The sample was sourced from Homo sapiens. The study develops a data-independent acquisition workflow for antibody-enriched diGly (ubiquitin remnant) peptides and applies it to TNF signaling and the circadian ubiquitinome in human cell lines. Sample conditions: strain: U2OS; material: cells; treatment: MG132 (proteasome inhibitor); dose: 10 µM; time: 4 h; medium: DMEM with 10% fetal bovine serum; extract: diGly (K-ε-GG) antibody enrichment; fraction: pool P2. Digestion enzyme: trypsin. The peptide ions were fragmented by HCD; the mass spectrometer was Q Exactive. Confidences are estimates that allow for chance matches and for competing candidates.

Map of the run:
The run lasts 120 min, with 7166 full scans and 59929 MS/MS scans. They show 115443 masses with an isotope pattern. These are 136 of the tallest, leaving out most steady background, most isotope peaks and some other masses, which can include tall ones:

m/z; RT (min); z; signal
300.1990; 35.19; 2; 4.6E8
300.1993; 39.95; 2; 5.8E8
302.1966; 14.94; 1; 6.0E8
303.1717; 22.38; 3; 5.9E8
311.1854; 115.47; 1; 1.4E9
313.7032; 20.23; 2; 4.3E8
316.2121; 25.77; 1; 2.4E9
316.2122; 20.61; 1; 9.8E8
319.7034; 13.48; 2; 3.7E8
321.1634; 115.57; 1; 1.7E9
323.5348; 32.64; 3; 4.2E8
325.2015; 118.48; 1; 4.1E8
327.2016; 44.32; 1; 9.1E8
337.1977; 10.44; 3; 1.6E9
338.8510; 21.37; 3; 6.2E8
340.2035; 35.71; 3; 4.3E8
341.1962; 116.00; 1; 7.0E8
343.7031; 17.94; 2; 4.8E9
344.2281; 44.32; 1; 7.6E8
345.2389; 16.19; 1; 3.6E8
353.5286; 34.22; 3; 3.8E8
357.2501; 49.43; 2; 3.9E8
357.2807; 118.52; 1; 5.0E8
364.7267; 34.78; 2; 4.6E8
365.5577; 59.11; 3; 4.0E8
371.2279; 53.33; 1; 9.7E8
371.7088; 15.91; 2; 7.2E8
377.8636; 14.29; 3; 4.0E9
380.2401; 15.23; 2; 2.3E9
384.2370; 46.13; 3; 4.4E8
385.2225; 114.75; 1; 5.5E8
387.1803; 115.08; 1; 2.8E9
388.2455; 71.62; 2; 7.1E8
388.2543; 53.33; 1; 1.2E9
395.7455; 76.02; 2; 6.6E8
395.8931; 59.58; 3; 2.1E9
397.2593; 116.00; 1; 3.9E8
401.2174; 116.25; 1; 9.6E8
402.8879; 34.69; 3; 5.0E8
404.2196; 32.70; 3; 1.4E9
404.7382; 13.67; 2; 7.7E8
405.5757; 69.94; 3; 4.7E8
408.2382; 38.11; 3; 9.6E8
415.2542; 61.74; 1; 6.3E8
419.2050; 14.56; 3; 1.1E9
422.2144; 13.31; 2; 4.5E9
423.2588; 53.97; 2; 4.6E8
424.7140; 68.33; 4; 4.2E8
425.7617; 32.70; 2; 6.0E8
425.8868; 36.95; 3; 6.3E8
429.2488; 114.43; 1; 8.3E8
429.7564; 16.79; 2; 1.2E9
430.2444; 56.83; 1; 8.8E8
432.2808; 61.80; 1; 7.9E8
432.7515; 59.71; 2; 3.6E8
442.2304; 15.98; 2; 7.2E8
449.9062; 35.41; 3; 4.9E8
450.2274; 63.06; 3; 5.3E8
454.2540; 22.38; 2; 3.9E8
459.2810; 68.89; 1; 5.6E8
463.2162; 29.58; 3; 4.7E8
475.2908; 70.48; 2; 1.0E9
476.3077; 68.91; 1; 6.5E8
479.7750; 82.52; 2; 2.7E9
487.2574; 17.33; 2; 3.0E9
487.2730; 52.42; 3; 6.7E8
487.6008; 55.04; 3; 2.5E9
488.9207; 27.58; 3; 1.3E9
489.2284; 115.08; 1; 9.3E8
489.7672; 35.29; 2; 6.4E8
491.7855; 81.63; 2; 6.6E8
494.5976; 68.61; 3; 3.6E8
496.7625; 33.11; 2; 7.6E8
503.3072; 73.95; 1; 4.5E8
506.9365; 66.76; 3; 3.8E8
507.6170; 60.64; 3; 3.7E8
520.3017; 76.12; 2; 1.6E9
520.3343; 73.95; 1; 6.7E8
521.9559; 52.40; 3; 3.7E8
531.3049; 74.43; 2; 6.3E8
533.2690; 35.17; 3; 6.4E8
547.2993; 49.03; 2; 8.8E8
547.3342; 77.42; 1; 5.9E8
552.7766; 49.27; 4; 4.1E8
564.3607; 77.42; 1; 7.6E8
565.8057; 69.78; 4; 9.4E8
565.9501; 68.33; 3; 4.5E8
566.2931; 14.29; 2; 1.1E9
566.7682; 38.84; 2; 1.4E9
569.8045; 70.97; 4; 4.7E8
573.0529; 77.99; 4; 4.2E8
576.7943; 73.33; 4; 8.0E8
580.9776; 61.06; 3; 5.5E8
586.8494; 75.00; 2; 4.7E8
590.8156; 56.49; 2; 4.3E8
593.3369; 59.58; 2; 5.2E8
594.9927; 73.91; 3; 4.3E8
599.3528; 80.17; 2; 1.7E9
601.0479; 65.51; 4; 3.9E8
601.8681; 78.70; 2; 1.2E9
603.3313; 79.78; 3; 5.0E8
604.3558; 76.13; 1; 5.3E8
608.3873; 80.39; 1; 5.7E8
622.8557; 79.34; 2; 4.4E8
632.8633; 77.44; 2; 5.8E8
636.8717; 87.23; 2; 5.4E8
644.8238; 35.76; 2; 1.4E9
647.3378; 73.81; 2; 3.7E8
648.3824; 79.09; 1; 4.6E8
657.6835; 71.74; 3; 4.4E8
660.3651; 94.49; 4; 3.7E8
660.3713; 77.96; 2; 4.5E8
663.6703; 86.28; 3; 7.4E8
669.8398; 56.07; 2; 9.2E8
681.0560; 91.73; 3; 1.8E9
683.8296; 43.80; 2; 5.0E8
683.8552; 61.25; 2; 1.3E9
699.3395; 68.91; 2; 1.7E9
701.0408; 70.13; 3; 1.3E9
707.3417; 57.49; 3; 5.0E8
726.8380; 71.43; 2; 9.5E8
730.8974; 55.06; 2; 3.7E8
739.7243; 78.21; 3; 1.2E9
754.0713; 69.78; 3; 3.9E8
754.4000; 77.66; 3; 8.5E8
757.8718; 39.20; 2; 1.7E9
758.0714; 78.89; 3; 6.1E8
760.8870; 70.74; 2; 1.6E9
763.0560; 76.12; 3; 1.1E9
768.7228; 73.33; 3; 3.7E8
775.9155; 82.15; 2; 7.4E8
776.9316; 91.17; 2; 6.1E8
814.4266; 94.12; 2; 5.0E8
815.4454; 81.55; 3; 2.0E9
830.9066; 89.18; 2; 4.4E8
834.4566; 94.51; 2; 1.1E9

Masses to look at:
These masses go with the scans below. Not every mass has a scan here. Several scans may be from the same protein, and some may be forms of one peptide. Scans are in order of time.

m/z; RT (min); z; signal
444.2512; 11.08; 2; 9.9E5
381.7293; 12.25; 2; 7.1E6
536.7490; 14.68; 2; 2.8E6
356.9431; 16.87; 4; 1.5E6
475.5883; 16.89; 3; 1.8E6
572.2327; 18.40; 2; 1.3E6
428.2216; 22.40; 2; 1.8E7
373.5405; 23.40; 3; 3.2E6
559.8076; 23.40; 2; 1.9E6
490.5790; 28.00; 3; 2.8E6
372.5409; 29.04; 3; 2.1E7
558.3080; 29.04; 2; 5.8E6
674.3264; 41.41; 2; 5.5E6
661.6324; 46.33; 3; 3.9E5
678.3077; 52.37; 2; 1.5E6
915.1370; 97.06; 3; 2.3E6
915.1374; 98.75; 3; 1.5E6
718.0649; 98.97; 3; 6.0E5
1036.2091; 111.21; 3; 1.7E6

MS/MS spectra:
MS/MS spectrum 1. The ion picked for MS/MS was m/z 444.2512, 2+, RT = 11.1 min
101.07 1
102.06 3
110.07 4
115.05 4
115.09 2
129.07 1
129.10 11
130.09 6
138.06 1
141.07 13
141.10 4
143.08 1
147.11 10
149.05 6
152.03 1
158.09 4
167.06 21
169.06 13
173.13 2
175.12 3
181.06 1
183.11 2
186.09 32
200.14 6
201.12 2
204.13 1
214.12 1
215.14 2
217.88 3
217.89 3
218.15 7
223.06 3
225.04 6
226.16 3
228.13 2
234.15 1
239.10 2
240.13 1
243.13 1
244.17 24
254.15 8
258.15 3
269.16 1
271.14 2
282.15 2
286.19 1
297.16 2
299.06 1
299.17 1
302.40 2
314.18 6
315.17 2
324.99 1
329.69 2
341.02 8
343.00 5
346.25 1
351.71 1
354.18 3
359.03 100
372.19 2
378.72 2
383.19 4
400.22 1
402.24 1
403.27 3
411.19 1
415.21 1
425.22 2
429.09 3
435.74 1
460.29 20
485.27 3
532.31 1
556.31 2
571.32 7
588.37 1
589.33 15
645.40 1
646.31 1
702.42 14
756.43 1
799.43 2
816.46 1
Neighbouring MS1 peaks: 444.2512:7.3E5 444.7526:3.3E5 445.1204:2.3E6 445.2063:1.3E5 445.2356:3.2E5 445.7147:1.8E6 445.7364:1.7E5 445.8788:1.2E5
Ion assignments:
| m/z | ion |
|---|---|
| 102.06 | E immonium |
| 129.10 | y1-H2O |
| 130.09 | y1-NH3 |
| 147.11 | y1 |
| 158.09 | a2 |
| 169.06 | b2-NH3 |
| 186.09 | b2 |
| 200.14 | y2-H2O |
| 201.12 | y2-NH3 |
| 218.15 | y2 |
| 282.15 | b3-NH3 |
| 299.17 | b3 |
| 351.71 | y5(2+) |
| 400.22 | y6-NH3(2+) |
| 411.19 | b4-NH3 |
| 435.74 | parent-NH3(2+) |
| 460.29 | y3 |
| 485.27 | internal-LEK(gg) |
| 556.31 | internal-LEK(gg)A |
| 571.32 | y4-H2O |
| 589.33 | y4 |
| 702.42 | y5 |
| 799.43 | y6-NH3 |
| 816.46 | y6 |
Interpretation: ANLEK(gg)AK (firm, 99%)
Source protein: Myosin-9 (MYH9, P35579)

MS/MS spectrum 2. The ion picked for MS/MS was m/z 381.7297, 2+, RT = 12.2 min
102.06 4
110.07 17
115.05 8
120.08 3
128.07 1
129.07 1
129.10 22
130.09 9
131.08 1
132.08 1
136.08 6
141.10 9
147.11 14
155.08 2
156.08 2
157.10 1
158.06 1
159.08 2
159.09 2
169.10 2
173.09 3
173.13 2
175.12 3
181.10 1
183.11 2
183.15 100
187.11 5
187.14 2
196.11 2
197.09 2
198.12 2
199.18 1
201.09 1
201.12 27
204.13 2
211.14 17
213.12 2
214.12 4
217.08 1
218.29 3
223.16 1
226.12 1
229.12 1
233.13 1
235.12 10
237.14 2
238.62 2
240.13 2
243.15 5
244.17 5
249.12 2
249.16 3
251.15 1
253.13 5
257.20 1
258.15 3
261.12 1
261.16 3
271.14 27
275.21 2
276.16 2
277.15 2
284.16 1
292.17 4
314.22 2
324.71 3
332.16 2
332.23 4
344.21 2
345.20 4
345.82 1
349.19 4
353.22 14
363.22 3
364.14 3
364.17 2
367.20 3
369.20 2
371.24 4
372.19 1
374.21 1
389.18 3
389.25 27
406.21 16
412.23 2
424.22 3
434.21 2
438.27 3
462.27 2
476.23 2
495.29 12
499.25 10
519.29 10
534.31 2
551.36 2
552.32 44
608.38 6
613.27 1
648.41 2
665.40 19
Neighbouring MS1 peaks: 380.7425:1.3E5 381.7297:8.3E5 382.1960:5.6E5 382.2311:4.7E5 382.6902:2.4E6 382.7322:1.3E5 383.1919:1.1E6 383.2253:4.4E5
Ion assignments: none made
Interpretation: none found

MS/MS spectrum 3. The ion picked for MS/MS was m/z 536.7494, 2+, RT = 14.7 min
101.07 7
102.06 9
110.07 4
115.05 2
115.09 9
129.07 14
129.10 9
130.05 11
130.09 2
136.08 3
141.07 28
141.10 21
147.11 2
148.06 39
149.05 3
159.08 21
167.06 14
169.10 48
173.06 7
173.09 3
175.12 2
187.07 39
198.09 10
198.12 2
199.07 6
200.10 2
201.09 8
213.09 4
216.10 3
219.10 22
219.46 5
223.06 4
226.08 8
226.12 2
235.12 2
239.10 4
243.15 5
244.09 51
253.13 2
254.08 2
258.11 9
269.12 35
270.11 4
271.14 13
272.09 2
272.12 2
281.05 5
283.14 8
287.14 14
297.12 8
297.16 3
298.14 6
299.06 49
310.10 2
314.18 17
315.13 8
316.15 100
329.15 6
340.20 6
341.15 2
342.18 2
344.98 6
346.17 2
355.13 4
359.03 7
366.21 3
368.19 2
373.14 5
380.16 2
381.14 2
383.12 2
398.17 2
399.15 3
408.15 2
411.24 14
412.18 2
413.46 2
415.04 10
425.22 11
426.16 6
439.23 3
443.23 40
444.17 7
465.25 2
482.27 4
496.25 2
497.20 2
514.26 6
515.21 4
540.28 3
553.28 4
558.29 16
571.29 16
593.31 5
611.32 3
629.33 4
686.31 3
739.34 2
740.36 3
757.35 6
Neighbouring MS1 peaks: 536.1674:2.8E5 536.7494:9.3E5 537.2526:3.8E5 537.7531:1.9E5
Ion assignments:
| m/z | ion |
|---|---|
| 102.06 | E immonium |
| 130.05 | y1-H2O |
| 148.06 | y1 |
| 159.08 | a2 |
| 187.07 | b2 |
| 201.09 | y2-H2O |
| 216.10 | a3 |
| 219.10 | y2 |
| 226.08 | b3-H2O |
| 244.09 | b3 |
| 258.11 | internal-GAE |
| 272.12 | internal-AEA |
| 287.14 | a4 |
| 297.12 | b4-H2O |
| 298.14 | y3-H2O |
| 315.13 | b4 |
| 316.15 | y3 |
| 329.15 | internal-GAEA |
| 373.14 | internal-DGAE |
| 411.24 | internal-AK(gg)P |
| 425.22 | internal-EAK(gg)-H2O |
| 426.16 | b5-H2O |
| 443.23 | internal-EAK(gg) |
| 444.17 | b5 |
| 482.27 | internal-AK(gg)PA |
| 497.20 | b6-H2O |
| 514.26 | internal-AEAK(gg) |
| 515.21 | b6 |
| 540.28 | y4-H2O |
| 558.29 | y4 |
| 611.32 | y5-H2O |
| 629.33 | y5 |
| 739.34 | b7-H2O |
| 740.36 | y6-H2O |
| 757.35 | b7 |
Interpretation: ADGAEAK(gg)PAE (firm, 99%)
Source protein: Myosin-9 (MYH9, P35579)

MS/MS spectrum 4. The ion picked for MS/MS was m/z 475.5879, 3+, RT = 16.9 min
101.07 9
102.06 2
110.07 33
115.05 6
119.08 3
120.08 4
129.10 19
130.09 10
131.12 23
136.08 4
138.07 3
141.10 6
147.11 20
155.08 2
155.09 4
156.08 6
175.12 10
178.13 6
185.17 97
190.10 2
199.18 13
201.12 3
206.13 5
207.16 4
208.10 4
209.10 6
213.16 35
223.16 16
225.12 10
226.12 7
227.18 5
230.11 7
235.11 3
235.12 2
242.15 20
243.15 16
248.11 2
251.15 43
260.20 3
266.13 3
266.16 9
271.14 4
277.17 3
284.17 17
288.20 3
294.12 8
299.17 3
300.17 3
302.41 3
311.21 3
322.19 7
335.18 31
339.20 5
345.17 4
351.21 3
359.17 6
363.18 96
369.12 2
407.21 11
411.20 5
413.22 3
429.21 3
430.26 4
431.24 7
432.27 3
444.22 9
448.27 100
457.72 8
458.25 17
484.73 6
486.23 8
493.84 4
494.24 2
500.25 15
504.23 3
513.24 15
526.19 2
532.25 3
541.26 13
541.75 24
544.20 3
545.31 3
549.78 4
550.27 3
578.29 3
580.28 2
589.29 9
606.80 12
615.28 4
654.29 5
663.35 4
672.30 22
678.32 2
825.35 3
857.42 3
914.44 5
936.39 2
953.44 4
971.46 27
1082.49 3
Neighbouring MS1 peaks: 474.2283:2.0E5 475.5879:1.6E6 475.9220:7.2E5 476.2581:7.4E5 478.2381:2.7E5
Ion assignments:
| m/z | ion |
|---|---|
| 101.07 | Q immonium |
| 102.06 | E immonium |
| 110.07 | H immonium |
| 129.10 | y1-H2O |
| 130.09 | y1-NH3 |
| 147.11 | y1 |
| 185.17 | a2 |
| 213.16 | b2 |
| 266.16 | y2-H2O |
| 284.17 | y2 |
| 299.17 | internal-LQG |
| 413.22 | y3 |
| 457.72 | y7(2+) |
| 486.23 | y8(2+) |
| 500.25 | y4 |
| 541.26 | y9-H2O(2+) |
| 541.75 | y9-NH3(2+) |
| 606.80 | y10(2+) |
| 615.28 | y5 |
| 654.29 | y6-H2O |
| 663.35 | y11(2+) |
| 672.30 | y6 |
| 914.44 | y7 |
| 953.44 | y8-H2O |
| 971.46 | y8 |
| 1082.49 | y9-NH3 |
Interpretation: VLLQGK(gg)GDSEHK (firm, 99%)
Source protein: Myosin-9 (MYH9, P35579)

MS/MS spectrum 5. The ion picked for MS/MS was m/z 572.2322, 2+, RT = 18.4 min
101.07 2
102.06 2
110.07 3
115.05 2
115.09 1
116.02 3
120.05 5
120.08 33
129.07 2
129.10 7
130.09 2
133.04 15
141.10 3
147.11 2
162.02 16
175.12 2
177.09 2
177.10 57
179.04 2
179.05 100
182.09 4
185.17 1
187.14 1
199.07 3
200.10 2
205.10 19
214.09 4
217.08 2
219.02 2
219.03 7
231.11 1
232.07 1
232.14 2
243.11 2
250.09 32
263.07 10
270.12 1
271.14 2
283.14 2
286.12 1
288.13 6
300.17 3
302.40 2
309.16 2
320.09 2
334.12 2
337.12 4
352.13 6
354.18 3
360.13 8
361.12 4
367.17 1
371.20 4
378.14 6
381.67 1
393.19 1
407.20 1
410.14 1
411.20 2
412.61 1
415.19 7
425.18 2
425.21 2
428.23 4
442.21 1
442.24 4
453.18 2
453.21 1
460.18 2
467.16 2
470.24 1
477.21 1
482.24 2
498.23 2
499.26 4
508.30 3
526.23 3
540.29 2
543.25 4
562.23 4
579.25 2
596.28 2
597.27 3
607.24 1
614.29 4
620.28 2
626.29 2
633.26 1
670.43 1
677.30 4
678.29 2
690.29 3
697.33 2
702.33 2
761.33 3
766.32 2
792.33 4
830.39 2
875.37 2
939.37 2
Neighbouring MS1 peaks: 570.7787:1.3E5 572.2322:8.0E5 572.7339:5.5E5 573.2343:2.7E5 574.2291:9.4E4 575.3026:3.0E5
Ion assignments:
| m/z | ion |
|---|---|
| 101.07 | Q immonium |
| 120.08 | F immonium |
| 133.04 | C(cam) immonium |
| 177.10 | a2 |
| 179.05 | y1 |
| 200.10 | internal-QA |
| 205.10 | b2 |
| 232.07 | y2-H2O |
| 250.09 | y2 |
| 263.07 | internal-M(ox)D |
| 288.13 | b3-CH4SO |
| 300.17 | internal-GK(gg) |
| 320.09 | internal-M(ox)DG |
| 334.12 | b3-H2O |
| 352.13 | b3 |
| 360.13 | y3-H2O |
| 361.12 | y3-NH3 |
| 371.20 | internal-K(gg)Q |
| 378.14 | y3 |
| 410.14 | internal-FM(ox)D |
| 415.19 | internal-DGK(gg) |
| 428.23 | internal-GK(gg)Q |
| 442.24 | internal-K(gg)QA |
| 460.18 | b5-CH4SO |
| 467.16 | b4 |
| 499.26 | internal-GK(gg)QA |
| 543.25 | internal-DGK(gg)Q |
| 562.23 | internal-M(ox)DGK(gg) |
| 620.28 | y4 |
| 677.30 | y5 |
| 702.33 | b6-CH4SO |
| 766.32 | b6 |
| 792.33 | y6 |
| 875.37 | y7-CH4SO |
| 939.37 | y7 |
Interpretation: GFM(ox)DGK(gg)QAC(cam) (firm, 99%)
Source protein: Myosin-9 (MYH9, P35579) (or a close relative)

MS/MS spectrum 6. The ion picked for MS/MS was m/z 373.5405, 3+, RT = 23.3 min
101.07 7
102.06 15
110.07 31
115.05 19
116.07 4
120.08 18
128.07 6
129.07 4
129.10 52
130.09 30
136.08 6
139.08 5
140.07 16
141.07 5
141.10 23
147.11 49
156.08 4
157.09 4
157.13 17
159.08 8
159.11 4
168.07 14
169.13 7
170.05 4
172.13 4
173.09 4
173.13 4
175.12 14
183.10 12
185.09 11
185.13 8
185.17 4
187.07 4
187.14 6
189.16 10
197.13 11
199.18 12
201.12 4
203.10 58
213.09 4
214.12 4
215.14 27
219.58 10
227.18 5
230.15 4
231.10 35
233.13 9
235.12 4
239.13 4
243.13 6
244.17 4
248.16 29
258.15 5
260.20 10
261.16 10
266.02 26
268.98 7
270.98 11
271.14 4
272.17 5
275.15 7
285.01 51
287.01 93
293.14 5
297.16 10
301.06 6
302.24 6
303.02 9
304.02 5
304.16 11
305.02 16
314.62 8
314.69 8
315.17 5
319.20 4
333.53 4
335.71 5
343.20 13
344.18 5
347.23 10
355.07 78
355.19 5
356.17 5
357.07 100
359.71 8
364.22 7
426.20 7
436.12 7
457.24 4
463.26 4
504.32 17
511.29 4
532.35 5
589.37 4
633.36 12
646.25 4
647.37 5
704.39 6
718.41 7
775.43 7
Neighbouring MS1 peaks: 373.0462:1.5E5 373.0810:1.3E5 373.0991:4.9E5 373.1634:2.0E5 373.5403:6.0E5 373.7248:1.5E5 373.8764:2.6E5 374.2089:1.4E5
Ion assignments:
| m/z | ion |
|---|---|
| 102.06 | E immonium |
| 116.07 | y2-NH3(2+) |
| 129.10 | y1-H2O |
| 130.09 | y1-NH3 |
| 147.11 | y1 |
| 203.10 | a2 |
| 213.09 | b2-H2O |
| 230.15 | y2-H2O |
| 231.10 | b2 |
| 248.16 | y2 |
| 344.18 | b3 |
| 347.23 | y3 |
| 589.37 | y4 |
| 704.39 | y5 |
| 775.43 | y6 |
Interpretation: TELADK(gg)VTK (firm, 99%)
Source protein: Myosin-9 (MYH9, P35579)

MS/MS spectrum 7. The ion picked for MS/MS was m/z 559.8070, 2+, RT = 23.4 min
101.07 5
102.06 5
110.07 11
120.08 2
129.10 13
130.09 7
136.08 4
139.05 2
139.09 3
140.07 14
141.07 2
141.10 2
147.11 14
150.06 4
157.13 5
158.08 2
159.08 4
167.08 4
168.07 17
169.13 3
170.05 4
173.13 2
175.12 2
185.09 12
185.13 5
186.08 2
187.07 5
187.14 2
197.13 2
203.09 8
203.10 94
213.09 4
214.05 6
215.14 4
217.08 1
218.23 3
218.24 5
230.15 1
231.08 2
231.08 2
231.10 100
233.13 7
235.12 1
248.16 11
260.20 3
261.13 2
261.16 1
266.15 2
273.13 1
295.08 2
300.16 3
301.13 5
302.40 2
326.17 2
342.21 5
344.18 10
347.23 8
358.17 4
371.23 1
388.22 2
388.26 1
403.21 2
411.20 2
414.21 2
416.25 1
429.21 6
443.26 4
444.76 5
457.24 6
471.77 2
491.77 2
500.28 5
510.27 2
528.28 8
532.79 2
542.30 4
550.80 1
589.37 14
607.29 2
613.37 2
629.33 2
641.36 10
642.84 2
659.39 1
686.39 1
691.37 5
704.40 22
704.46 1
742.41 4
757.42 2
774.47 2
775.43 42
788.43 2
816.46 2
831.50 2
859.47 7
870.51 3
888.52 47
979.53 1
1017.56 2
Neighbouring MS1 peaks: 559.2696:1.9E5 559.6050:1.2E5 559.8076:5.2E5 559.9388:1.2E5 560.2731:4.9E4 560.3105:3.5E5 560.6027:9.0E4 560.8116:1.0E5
The same neutral mass as scan 6, at another charge and at about the same time. Recurring here: that scan's b2, b3, y1, y2, y3, y4, y5 and y6.
Ion assignments:
| m/z | ion |
|---|---|
| 102.06 | E immonium |
| 129.10 | y1-H2O |
| 130.09 | y1-NH3 |
| 147.11 | y1 |
| 157.13 | internal-LA-CO |
| 159.08 | internal-AD-CO |
| 185.13 | internal-LA |
| 187.07 | internal-AD |
| 203.10 | a2 |
| 213.09 | b2-H2O |
| 230.15 | y2-H2O |
| 231.10 | b2 |
| 248.16 | y2 |
| 300.16 | internal-LAD |
| 326.17 | b3-H2O |
| 342.21 | internal-K(gg)V |
| 344.18 | b3 |
| 347.23 | y3 |
| 358.17 | internal-DK(gg) |
| 388.22 | y6(2+) |
| 429.21 | internal-ADK(gg) |
| 443.26 | internal-K(gg)VT |
| 444.76 | y7(2+) |
| 457.24 | internal-DK(gg)V |
| 500.28 | y8-H2O(2+) |
| 528.28 | internal-ADK(gg)V |
| 542.30 | internal-LADK(gg) |
| 550.80 | parent-H2O(2+) |
| 589.37 | y4 |
| 686.39 | y5-H2O |
| 704.40 | y5 |
| 757.42 | y6-H2O |
| 775.43 | y6 |
| 870.51 | y7-H2O |
| 888.52 | y7 |
| 1017.56 | y8 |
Interpretation: TELADK(gg)VTK (firm, 99%)
Source protein: Myosin-9 (MYH9, P35579)

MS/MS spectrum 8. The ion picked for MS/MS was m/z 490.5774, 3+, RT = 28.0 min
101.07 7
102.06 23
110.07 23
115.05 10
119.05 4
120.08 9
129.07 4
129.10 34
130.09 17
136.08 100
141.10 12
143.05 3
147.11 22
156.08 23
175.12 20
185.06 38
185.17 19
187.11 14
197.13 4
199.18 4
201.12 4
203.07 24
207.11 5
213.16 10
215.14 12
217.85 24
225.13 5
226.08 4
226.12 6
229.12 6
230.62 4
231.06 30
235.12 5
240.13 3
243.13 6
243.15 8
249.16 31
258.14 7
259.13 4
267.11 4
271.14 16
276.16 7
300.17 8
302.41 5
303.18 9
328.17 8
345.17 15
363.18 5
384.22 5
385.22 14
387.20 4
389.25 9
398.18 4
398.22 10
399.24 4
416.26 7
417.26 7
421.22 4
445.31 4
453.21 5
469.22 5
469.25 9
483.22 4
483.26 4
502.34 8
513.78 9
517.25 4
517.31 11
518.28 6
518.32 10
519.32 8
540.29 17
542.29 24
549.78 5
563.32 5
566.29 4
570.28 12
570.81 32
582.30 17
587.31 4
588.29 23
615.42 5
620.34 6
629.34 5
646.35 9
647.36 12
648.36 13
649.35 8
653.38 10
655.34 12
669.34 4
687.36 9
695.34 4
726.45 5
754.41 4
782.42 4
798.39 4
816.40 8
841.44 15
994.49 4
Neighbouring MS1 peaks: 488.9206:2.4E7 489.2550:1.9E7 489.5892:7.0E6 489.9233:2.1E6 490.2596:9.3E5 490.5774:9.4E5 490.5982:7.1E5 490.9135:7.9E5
Ion assignments:
| m/z | ion |
|---|---|
| 102.06 | E immonium |
| 110.07 | H immonium |
| 129.10 | y1-H2O |
| 130.09 | y1-NH3 |
| 147.11 | y1 |
| 203.07 | a2 |
| 231.06 | b2 |
| 258.14 | y2-H2O |
| 259.13 | y2-NH3 |
| 276.16 | y2 |
| 328.17 | y5(2+) |
| 387.20 | internal-GK(gg)S |
| 399.24 | internal-VGK(gg) |
| 421.22 | y7(2+) |
| 453.21 | internal-SVHE |
| 518.28 | y4 |
| 542.29 | y8(2+) |
| 570.81 | y9(2+) |
| 620.34 | y10(2+) |
| 655.34 | y5 |
| 669.34 | y11-NH3(2+) |
| 754.41 | y6 |
| 841.44 | y7 |
Interpretation: DDVGK(gg)SVHELEK (good, 90%)
Source protein: Myosin-9 (MYH9, P35579)

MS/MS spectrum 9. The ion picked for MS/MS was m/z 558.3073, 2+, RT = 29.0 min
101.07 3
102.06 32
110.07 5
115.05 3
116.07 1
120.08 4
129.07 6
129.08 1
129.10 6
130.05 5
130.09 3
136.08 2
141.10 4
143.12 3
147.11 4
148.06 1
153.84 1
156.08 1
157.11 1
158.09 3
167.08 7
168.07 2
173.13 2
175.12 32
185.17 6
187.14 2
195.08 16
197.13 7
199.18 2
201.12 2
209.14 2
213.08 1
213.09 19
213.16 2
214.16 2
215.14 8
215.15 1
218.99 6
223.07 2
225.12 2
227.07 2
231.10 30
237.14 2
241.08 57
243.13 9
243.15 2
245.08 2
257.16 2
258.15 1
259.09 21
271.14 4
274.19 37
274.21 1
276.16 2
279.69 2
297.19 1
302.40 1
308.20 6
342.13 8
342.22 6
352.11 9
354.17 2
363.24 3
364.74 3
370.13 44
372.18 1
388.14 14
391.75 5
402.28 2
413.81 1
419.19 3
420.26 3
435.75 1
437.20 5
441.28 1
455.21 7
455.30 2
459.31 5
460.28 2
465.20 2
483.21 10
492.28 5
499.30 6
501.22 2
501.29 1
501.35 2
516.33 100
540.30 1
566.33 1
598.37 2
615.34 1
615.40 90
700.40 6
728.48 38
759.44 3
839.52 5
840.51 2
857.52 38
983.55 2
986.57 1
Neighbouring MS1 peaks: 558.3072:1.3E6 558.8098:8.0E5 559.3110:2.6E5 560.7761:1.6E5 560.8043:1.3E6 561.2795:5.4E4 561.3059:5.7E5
Ion assignments:
| m/z | ion |
|---|---|
| 102.06 | a1 |
| 157.11 | y1-H2O |
| 158.09 | y1-NH3 |
| 175.12 | y1 |
| 185.17 | internal-LV-CO |
| 213.16 | internal-LV |
| 215.14 | internal-EL-CO |
| 225.12 | internal-EL-H2O |
| 231.10 | a2 |
| 241.08 | b2-H2O |
| 243.13 | internal-EL |
| 257.16 | y2-NH3 |
| 259.09 | b2 |
| 274.19 | y2 |
| 308.20 | y4(2+) |
| 342.22 | internal-VK(gg) |
| 354.17 | internal-EEL-H2O |
| 364.74 | y5(2+) |
| 370.13 | b3-H2O |
| 372.18 | internal-EEL |
| 388.14 | b3 |
| 420.26 | y6-H2O(2+) |
| 441.28 | internal-VK(gg)V |
| 455.30 | internal-LVK(gg) |
| 483.21 | b4-H2O |
| 499.30 | y3-NH3 |
| 501.22 | b4 |
| 516.33 | y3 |
| 598.37 | y4-NH3 |
| 615.40 | y4 |
| 728.48 | y5 |
| 839.52 | y6-H2O |
| 857.52 | y6 |
| 986.57 | y7 |
Interpretation: EEELVK(gg)VR (firm, 99%)
Source protein: Myosin-9 (MYH9, P35579)

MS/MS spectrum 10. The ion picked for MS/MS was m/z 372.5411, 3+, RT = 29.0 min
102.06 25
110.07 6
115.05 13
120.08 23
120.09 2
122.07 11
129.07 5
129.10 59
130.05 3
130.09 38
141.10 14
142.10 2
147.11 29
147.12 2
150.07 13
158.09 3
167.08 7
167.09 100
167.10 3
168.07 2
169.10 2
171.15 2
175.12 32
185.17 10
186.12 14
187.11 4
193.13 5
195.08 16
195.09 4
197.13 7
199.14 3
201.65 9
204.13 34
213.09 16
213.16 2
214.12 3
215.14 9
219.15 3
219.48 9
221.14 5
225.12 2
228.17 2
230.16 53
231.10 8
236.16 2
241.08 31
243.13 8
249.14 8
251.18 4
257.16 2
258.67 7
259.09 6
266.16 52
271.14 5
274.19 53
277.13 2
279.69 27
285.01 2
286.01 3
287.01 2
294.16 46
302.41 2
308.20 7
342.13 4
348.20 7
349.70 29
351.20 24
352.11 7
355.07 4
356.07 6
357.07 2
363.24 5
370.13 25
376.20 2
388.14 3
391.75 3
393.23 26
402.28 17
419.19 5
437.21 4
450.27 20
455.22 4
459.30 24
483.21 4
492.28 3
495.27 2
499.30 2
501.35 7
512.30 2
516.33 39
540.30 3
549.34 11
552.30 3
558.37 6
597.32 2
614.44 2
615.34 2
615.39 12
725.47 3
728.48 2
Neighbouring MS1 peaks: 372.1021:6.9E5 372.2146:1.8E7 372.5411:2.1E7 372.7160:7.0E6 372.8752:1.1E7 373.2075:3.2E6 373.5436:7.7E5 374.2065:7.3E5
The same neutral mass as scan 9, in a different charge state and at about the same time. Shared peaks include that scan's b2, b3, y1, y2, y3, y4, y4(2+) and y5.
Ion assignments:
| m/z | ion |
|---|---|
| 102.06 | a1 |
| 158.09 | y1-NH3 |
| 175.12 | y1 |
| 231.10 | a2 |
| 241.08 | b2-H2O |
| 257.16 | y2-NH3 |
| 258.67 | y3(2+) |
| 259.09 | b2 |
| 274.19 | y2 |
| 308.20 | y4(2+) |
| 370.13 | b3-H2O |
| 388.14 | b3 |
| 483.21 | b4-H2O |
| 499.30 | y3-NH3 |
| 516.33 | y3 |
| 615.39 | y4 |
| 728.48 | y5 |
Interpretation: EEELVK(gg)VR (firm, 99%)
Source protein: Myosin-9 (MYH9, P35579)

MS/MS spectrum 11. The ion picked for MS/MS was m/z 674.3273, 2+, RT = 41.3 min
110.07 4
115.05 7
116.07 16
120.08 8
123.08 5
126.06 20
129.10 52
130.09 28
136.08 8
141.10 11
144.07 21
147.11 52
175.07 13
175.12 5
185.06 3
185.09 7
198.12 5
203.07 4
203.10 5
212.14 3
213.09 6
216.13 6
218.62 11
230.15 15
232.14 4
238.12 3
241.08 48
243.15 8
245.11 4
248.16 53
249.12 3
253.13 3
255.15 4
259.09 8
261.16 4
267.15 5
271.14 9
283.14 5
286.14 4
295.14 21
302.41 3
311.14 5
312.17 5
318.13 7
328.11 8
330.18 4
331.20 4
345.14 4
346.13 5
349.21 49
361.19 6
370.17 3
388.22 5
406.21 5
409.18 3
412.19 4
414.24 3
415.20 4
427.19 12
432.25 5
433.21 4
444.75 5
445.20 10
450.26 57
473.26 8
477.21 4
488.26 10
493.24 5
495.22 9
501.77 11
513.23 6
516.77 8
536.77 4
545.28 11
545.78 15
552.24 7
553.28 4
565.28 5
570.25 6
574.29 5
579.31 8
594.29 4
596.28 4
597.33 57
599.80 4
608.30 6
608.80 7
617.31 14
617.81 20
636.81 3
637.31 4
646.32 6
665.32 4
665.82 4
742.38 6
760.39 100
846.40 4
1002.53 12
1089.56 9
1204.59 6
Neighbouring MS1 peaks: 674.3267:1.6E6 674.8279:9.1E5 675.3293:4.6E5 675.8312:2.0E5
Ion assignments:
| m/z | ion |
|---|---|
| 116.07 | a1 |
| 120.08 | F immonium |
| 129.10 | y1-H2O |
| 130.09 | y1-NH3 |
| 136.08 | Y immonium |
| 144.07 | b1 |
| 147.11 | y1 |
| 175.07 | internal-DS-CO |
| 185.06 | internal-DS-H2O |
| 185.09 | internal-TT-H2O |
| 203.07 | internal-DS |
| 203.10 | internal-TT |
| 230.15 | y2-H2O |
| 241.08 | b2-H2O |
| 248.16 | y2 |
| 249.12 | internal-FT |
| 259.09 | b2 |
| 283.14 | internal-YF-CO |
| 311.14 | internal-YF |
| 312.17 | internal-SK(gg)-H2O |
| 318.13 | a3 |
| 328.11 | b3-H2O |
| 330.18 | internal-SK(gg) |
| 331.20 | y3-H2O |
| 346.13 | b3 |
| 349.21 | y3 |
| 406.21 | internal-K(gg)Y |
| 412.19 | internal-YFT |
| 427.19 | internal-DSK(gg)-H2O |
| 432.25 | y4-H2O |
| 445.20 | internal-DSK(gg) |
| 450.26 | y4 |
| 493.24 | internal-SK(gg)Y |
| 501.77 | y7(2+) |
| 536.77 | y8-NH3(2+) |
| 545.28 | y8(2+) |
| 553.28 | internal-K(gg)YF |
| 570.25 | b4-H2O |
| 579.31 | y5-H2O |
| 597.33 | y5 |
| 665.32 | parent-H2O(2+) |
| 665.82 | parent-H2O(2+) isotope |
| 742.38 | y6-H2O |
| 760.39 | y6 |
| 1002.53 | y7 |
| 1089.56 | y8 |
| 1204.59 | y9 |
Interpretation: (ac)-TDSK(gg)YFTTTK (firm, 99%)
Source protein: AP-1 complex subunit beta-1 (AP1B1, Q10567)

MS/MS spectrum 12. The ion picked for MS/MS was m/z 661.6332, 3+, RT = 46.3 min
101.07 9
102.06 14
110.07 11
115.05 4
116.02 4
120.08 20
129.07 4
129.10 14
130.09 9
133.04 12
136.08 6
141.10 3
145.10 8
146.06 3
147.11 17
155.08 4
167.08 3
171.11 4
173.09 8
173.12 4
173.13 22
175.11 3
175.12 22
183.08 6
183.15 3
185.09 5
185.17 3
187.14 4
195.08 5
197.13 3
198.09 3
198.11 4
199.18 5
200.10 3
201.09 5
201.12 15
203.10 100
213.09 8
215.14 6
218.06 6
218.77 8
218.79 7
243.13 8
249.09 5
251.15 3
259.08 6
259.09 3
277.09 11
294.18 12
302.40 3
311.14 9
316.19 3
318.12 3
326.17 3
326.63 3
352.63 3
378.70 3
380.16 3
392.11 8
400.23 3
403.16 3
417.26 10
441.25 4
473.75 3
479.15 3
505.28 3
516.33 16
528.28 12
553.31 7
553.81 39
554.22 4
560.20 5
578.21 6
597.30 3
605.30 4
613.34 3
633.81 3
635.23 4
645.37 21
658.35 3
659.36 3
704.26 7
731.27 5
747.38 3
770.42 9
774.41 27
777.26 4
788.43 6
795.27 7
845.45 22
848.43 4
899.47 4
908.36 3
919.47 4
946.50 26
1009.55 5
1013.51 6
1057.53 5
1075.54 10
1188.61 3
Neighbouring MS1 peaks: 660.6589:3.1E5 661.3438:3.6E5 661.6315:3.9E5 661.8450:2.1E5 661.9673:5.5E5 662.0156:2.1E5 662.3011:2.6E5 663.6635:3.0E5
Ion assignments:
| m/z | ion |
|---|---|
| 102.06 | E immonium |
| 133.04 | C(cam) immonium |
| 175.12 | y1 |
| 213.09 | b2-CH4SO |
| 249.09 | a2 |
| 259.08 | b2-H2O |
| 277.09 | b2 |
| 378.70 | y5-H2O(2+) |
| 392.11 | b3 |
| 400.23 | y2-NH3 |
| 403.16 | internal-C(cam)LE |
| 417.26 | y2 |
| 473.75 | y7(2+) |
| 479.15 | b4 |
| 516.33 | y3 |
| 560.20 | b5-H2O |
| 578.21 | b5 |
| 635.23 | b6 |
| 645.37 | y4 |
| 731.27 | b7-CH4SO |
| 774.41 | y5 |
| 777.26 | b7-H2O |
| 795.27 | b7 |
| 845.45 | y6 |
| 908.36 | b8 |
| 946.50 | y7 |
| 1057.53 | y8-H2O |
| 1075.54 | y8 |
Interpretation: M(ox)EDSVGC(cam)LETAEEVK(gg)R (firm, 99%)
Source protein: Myosin-9 (MYH9, P35579)

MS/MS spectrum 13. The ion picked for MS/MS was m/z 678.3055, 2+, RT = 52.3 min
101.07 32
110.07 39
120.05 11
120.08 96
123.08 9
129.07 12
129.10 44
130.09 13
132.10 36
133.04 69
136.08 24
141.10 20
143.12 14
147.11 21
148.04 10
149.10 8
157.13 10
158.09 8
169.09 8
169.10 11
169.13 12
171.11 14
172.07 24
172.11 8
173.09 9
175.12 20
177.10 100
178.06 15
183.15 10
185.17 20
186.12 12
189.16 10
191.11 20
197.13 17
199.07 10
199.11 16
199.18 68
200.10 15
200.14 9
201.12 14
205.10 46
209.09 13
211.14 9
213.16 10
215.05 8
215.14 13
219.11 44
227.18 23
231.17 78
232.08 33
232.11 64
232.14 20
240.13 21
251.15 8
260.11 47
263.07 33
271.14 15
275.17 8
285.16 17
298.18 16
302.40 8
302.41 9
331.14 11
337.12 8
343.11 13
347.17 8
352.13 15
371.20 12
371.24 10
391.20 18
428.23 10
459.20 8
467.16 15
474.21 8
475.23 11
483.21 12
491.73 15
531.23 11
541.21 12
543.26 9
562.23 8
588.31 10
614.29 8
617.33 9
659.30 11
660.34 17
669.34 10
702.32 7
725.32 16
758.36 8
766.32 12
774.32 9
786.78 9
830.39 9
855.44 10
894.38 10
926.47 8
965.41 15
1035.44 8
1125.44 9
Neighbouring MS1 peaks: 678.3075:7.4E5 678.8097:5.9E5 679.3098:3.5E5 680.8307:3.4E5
Relative to scan 5, the neutral mass is about 212.15 Da heavier. The peaks in common include scan 5's b2, b3, b4 and b6. Shifted by that mass: scan 5's y1 to 391.20 (y3 here).
Ion assignments:
| m/z | ion |
|---|---|
| 101.07 | Q immonium |
| 120.08 | F immonium |
| 132.10 | y1 |
| 133.04 | C(cam) immonium |
| 177.10 | a2 |
| 205.10 | b2 |
| 213.16 | y2-H2O |
| 231.17 | y2 |
| 331.14 | internal-AC(cam)V |
| 352.13 | b3 |
| 391.20 | y3 |
| 428.23 | internal-GK(gg)Q |
| 459.20 | internal-QAC(cam)V |
| 467.16 | b4 |
| 474.21 | b8-H2O(2+) |
| 483.21 | b8(2+) |
| 543.26 | internal-DGK(gg)Q |
| 562.23 | internal-M(ox)DGK(gg) |
| 702.32 | b6-CH4SO |
| 766.32 | b6 |
| 830.39 | b7-CH4SO |
| 894.38 | b7 |
| 965.41 | b8 |
| 1125.44 | b9 |
Interpretation: GFM(ox)DGK(gg)QAC(cam)VL (firm, 99%)
Source protein: Myosin-9 (MYH9, P35579)

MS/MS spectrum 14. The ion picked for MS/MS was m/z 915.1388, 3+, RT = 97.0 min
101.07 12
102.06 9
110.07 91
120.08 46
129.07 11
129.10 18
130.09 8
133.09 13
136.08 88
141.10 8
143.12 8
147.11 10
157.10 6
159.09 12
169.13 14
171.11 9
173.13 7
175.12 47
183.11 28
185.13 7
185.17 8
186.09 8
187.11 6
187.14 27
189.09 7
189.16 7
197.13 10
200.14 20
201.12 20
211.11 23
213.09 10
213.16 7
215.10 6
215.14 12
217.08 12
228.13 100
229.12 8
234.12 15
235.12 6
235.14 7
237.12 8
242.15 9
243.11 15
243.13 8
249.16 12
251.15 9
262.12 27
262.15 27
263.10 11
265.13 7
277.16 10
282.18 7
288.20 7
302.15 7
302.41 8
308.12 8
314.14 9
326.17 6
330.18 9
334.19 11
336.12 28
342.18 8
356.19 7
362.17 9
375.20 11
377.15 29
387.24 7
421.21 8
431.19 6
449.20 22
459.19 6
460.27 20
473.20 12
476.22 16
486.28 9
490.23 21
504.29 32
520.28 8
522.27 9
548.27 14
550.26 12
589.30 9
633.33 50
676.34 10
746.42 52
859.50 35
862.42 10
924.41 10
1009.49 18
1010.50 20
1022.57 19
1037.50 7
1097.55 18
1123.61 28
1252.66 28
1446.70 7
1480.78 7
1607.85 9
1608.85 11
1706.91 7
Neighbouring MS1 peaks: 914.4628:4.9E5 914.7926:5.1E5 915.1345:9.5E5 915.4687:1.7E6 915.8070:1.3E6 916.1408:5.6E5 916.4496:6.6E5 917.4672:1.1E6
Ion assignments:
| m/z | ion |
|---|---|
| 101.07 | internal-GA-CO |
| 102.06 | E immonium |
| 120.08 | F immonium |
| 129.07 | internal-GA |
| 129.10 | internal-VG-CO |
| 136.08 | Y immonium |
| 157.10 | internal-VG |
| 175.12 | y1 |
| 185.17 | internal-IV-CO |
| 186.09 | internal-AN |
| 187.11 | internal-DV-CO |
| 200.14 | a2 |
| 211.11 | b2-NH3 |
| 213.16 | internal-IV |
| 215.10 | internal-DV |
| 215.14 | internal-IE-CO |
| 228.13 | b2 |
| 234.12 | internal-NF-CO |
| 243.11 | internal-GAN |
| 243.13 | internal-IE |
| 249.16 | internal-YI-CO |
| 262.12 | internal-NF |
| 262.15 | y2 |
| 263.10 | internal-FD |
| 277.16 | internal-YI |
| 336.12 | internal-N(deam)GY |
| 342.18 | internal-VGAN |
| 356.19 | internal-GANI |
| 362.17 | internal-FDV |
| 375.20 | b3 |
| 377.15 | internal-NFD |
| 449.20 | internal-N(deam)GYI |
| 473.20 | b4-NH3 |
| 476.22 | internal-NFDV |
| 486.28 | y3-H2O |
| 490.23 | b4 |
| 504.29 | y3 |
| 589.30 | b5 |
| 633.33 | y4 |
| 746.42 | y5 |
| 859.50 | y6 |
| 924.41 | b8 |
| 1022.57 | y7 |
| 1037.50 | b9 |
| 1123.61 | y8 |
| 1252.66 | y9 |
| 1607.85 | y13 |
| 1608.85 | y13 isotope |
| 1706.91 | y14 |
Interpretation: INFDVN(deam)GYIVGANIETYLLEK(gg)SR (good, 90%)
Source protein: Myosin-9 (MYH9, P35579)

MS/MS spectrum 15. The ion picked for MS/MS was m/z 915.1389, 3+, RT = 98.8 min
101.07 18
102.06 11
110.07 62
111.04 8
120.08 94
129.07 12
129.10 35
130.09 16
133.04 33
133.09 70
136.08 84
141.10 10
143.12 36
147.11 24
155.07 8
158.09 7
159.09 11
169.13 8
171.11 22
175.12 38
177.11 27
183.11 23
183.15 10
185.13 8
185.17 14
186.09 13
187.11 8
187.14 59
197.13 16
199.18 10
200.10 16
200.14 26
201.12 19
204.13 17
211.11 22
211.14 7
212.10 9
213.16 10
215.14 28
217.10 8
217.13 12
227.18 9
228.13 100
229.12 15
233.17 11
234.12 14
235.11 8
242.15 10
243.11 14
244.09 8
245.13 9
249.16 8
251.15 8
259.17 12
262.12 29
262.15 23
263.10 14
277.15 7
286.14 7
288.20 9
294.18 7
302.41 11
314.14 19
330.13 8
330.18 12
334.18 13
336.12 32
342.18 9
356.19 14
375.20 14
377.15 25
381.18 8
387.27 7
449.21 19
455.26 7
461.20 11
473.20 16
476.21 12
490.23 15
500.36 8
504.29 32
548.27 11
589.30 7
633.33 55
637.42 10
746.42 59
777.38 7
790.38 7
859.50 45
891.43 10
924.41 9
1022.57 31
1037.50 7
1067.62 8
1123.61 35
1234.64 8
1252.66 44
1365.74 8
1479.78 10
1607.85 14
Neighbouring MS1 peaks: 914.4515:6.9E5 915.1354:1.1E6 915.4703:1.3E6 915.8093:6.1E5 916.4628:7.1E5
The same precursor as scan 14, but 2 min later. Recurring here: that scan's y3, y4, y5, y6, y7, y8, y9 and y13.
Ion assignments:
| m/z | ion |
|---|---|
| 101.07 | internal-GA-CO |
| 102.06 | E immonium |
| 120.08 | F immonium |
| 129.07 | internal-GA |
| 136.08 | Y immonium |
| 158.09 | y1-NH3 |
| 175.12 | y1 |
| 185.17 | internal-IV-CO |
| 186.09 | internal-AN |
| 199.18 | internal-LL-CO |
| 200.14 | a2 |
| 211.11 | b2-NH3 |
| 213.16 | internal-IV |
| 227.18 | internal-LL |
| 228.13 | b2 |
| 234.12 | internal-NF-CO |
| 235.11 | internal-FD-CO |
| 243.11 | internal-GAN |
| 249.16 | internal-YI-CO |
| 262.12 | internal-NF |
| 262.15 | y2 |
| 263.10 | internal-FD |
| 277.15 | internal-YI |
| 330.13 | internal-DVN(deam) |
| 334.18 | internal-GYI |
| 336.12 | internal-N(deam)GY |
| 342.18 | internal-VGAN |
| 356.19 | internal-GANI |
| 375.20 | b3 |
| 377.15 | internal-NFD |
| 449.21 | internal-N(deam)GYI |
| 473.20 | b4-NH3 |
| 476.21 | internal-NFDV |
| 490.23 | b4 |
| 504.29 | y3 |
| 589.30 | b5 |
| 633.33 | y4 |
| 746.42 | y5 |
| 859.50 | y6 |
| 924.41 | b8 |
| 1022.57 | y7 |
| 1037.50 | b9 |
| 1123.61 | y8 |
| 1234.64 | y9-H2O |
| 1252.66 | y9 |
| 1365.74 | y10 |
| 1479.78 | y11 |
| 1607.85 | y13 |
Interpretation: INFDVN(deam)GYIVGANIETYLLEK(gg)SR (good, 90%)
Source protein: Myosin-9 (MYH9, P35579)

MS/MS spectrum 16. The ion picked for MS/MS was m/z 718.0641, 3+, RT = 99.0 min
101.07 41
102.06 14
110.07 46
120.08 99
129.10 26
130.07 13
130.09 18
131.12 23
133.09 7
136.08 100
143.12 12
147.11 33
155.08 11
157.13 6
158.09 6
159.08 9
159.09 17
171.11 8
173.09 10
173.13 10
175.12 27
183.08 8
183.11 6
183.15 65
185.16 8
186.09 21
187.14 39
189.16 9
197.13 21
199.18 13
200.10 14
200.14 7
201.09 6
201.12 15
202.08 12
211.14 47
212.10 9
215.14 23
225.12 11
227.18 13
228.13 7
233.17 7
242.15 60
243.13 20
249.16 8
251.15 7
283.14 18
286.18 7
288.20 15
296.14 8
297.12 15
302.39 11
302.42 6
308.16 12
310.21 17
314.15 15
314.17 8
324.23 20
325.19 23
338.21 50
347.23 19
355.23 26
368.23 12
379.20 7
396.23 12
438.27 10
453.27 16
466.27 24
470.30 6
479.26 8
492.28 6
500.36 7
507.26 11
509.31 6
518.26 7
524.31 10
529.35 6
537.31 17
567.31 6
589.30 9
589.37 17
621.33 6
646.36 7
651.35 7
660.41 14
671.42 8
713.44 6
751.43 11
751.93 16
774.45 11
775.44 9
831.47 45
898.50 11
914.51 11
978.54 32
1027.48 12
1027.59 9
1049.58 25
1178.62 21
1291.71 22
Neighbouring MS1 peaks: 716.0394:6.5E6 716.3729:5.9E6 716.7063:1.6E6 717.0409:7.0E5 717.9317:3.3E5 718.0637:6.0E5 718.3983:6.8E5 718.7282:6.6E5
Ion assignments:
| m/z | ion |
|---|---|
| 101.07 | Q immonium |
| 102.06 | E immonium |
| 120.08 | F immonium |
| 129.10 | y1-H2O |
| 130.09 | y1-NH3 |
| 147.11 | y1 |
| 197.13 | a2 |
| 225.12 | b2 |
| 283.14 | internal-ANP |
| 310.21 | a3 |
| 314.15 | internal-QAN |
| 314.17 | internal-LEA |
| 324.23 | internal-PIL |
| 325.19 | internal-NPI |
| 338.21 | b3 |
| 347.23 | y3 |
| 355.23 | internal-LLQ |
| 396.23 | internal-ANPI |
| 438.27 | a4 |
| 453.27 | internal-PILE |
| 466.27 | b4 |
| 509.31 | a5 |
| 524.31 | internal-PILEA |
| 537.31 | b5 |
| 589.37 | y4 |
| 646.36 | y11(2+) |
| 651.35 | b6 |
| 660.41 | y5 |
| 751.43 | y13(2+) |
| 751.93 | y13(2+) isotope |
| 774.45 | y6 |
| 831.47 | y7 |
| 978.54 | y8 |
| 1049.58 | y9 |
| 1178.62 | y10 |
| 1291.71 | y11 |
Interpretation: (pyro)-QLLQANPILEAFGNAK(gg)TVK (firm, 99%)
Source protein: Myosin-9 (MYH9, P35579) (or a close relative)

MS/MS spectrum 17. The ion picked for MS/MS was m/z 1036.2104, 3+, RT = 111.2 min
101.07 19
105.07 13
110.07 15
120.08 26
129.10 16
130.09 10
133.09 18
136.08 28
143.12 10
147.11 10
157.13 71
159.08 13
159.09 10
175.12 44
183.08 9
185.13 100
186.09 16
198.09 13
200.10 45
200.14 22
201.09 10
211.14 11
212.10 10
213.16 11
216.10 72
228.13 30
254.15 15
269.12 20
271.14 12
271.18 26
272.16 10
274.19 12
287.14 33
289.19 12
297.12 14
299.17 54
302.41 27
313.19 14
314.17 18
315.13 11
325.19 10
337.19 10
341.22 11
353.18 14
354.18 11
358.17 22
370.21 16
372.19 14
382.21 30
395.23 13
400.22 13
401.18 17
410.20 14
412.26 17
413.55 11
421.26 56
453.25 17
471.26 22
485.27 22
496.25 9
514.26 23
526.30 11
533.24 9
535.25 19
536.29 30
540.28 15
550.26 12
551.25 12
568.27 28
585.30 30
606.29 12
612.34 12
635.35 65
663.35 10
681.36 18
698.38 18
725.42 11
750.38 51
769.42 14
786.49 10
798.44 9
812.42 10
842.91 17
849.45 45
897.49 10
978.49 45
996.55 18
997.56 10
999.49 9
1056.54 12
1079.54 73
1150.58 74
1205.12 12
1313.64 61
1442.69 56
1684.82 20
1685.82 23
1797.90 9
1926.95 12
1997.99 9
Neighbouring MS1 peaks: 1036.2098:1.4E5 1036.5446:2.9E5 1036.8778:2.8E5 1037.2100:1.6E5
Ion assignments:
| m/z | ion |
|---|---|
| 101.07 | Q immonium |
| 120.08 | F immonium |
| 136.08 | Y immonium |
| 157.13 | a2 |
| 159.08 | internal-AS |
| 175.12 | y1 |
| 183.08 | internal-AE-H2O |
| 185.13 | b2 |
| 186.09 | internal-AN |
| 198.09 | internal-SQ-H2O |
| 200.10 | internal-QA |
| 200.14 | internal-NI-CO |
| 201.09 | internal-AE |
| 213.16 | internal-VL |
| 216.10 | internal-SQ |
| 228.13 | internal-NI |
| 254.15 | b3-H2O |
| 269.12 | internal-ASQ-H2O |
| 272.16 | b3 |
| 274.19 | y2 |
| 287.14 | internal-ASQ |
| 299.17 | internal-ANI |
| 313.19 | internal-IAQ |
| 314.17 | internal-LAE |
| 341.22 | internal-QVL |
| 354.18 | internal-K(gg)E-H2O |
| 358.17 | internal-ASQA |
| 370.21 | internal-ANIA |
| 372.19 | internal-K(gg)E |
| 382.21 | b4-H2O |
| 400.22 | b4 |
| 401.18 | internal-SQAN |
| 412.26 | internal-IAQV |
| 421.26 | y3 |
| 453.25 | b5-H2O |
| 471.26 | b5 |
| 485.27 | internal-ELK(gg) |
| 535.25 | internal-K(gg)EY |
| 536.29 | y4 |
| 540.28 | y9(2+) |
| 568.27 | b6-NH3 |
| 585.30 | b6 |
| 606.29 | internal-K(gg)EYA |
| 635.35 | y5 |
| 681.36 | b7-NH3 |
| 698.38 | b7 |
| 750.38 | y6 |
| 769.42 | b8 |
| 842.91 | y13(2+) |
| 849.45 | y7 |
| 897.49 | b9 |
| 978.49 | y8 |
| 996.55 | b10 |
| 999.49 | y16(2+) |
| 1079.54 | y9 |
| 1150.58 | y10 |
| 1205.12 | y20(2+) |
| 1313.64 | y11 |
| 1442.69 | y12 |
| 1684.82 | y13 |
| 1685.82 | y13 isotope |
| 1797.90 | y14 |
| 1926.95 | y15 |
| 1997.99 | y16 |
Interpretation: LASQANIAQVLAELK(gg)EYATEVDVDFVR (firm, 99%)
Source protein: AP-1 complex subunit beta-1 (AP1B1, Q10567) (or a close relative)

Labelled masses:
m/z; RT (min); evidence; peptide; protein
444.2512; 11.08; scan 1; ANLEK(gg)AK; MYH9
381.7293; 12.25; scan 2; unlabelled; -
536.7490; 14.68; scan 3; ADGAEAK(gg)PAE; MYH9
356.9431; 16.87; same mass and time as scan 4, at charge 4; VLLQGK(gg)GDSEHK; MYH9
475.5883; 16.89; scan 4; VLLQGK(gg)GDSEHK; MYH9
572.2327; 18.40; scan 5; GFM(ox)DGK(gg)QAC(cam); MYH9 (or a close relative)
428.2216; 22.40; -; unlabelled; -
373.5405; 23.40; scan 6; TELADK(gg)VTK; MYH9
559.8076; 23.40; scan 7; TELADK(gg)VTK; MYH9
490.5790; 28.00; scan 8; DDVGK(gg)SVHELEK; MYH9
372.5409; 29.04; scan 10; EEELVK(gg)VR; MYH9
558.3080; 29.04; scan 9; EEELVK(gg)VR; MYH9
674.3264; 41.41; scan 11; (ac)-TDSK(gg)YFTTTK; AP1B1
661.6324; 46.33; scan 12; M(ox)EDSVGC(cam)LETAEEVK(gg)R; MYH9
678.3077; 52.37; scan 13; GFM(ox)DGK(gg)QAC(cam)VL; MYH9
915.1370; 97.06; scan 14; INFDVN(deam)GYIVGANIETYLLEK(gg)SR; MYH9
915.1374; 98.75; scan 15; INFDVN(deam)GYIVGANIETYLLEK(gg)SR; MYH9
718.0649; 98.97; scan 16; (pyro)-QLLQANPILEAFGNAK(gg)TVK; MYH9 (or a close relative)
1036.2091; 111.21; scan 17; LASQANIAQVLAELK(gg)EYATEVDVDFVR; AP1B1 (or a close relative)

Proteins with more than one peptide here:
- Scans 1, 3, 4, 5, 6, 7, 8, 9, 10, 12, 13, 14, 15 and 16: 11 peptides of Myosin-9 (MYH9, P35579). These scans cover residues 210-228, 241-263, 732-742, 851-858, 1213-1219, 1235-1246, 1269-1277, 1373-1388, 1514-1525 and 1951-1960 of its 1960 residues. 2 of the peptides could also come from a close relative.
- Scans 11 and 17: 2 peptides of AP-1 complex subunit beta-1 (AP1B1, Q10567). These scans cover residues 2-11 and 345-371 of its 949 residues. 1 of the peptides could also come from a close relative.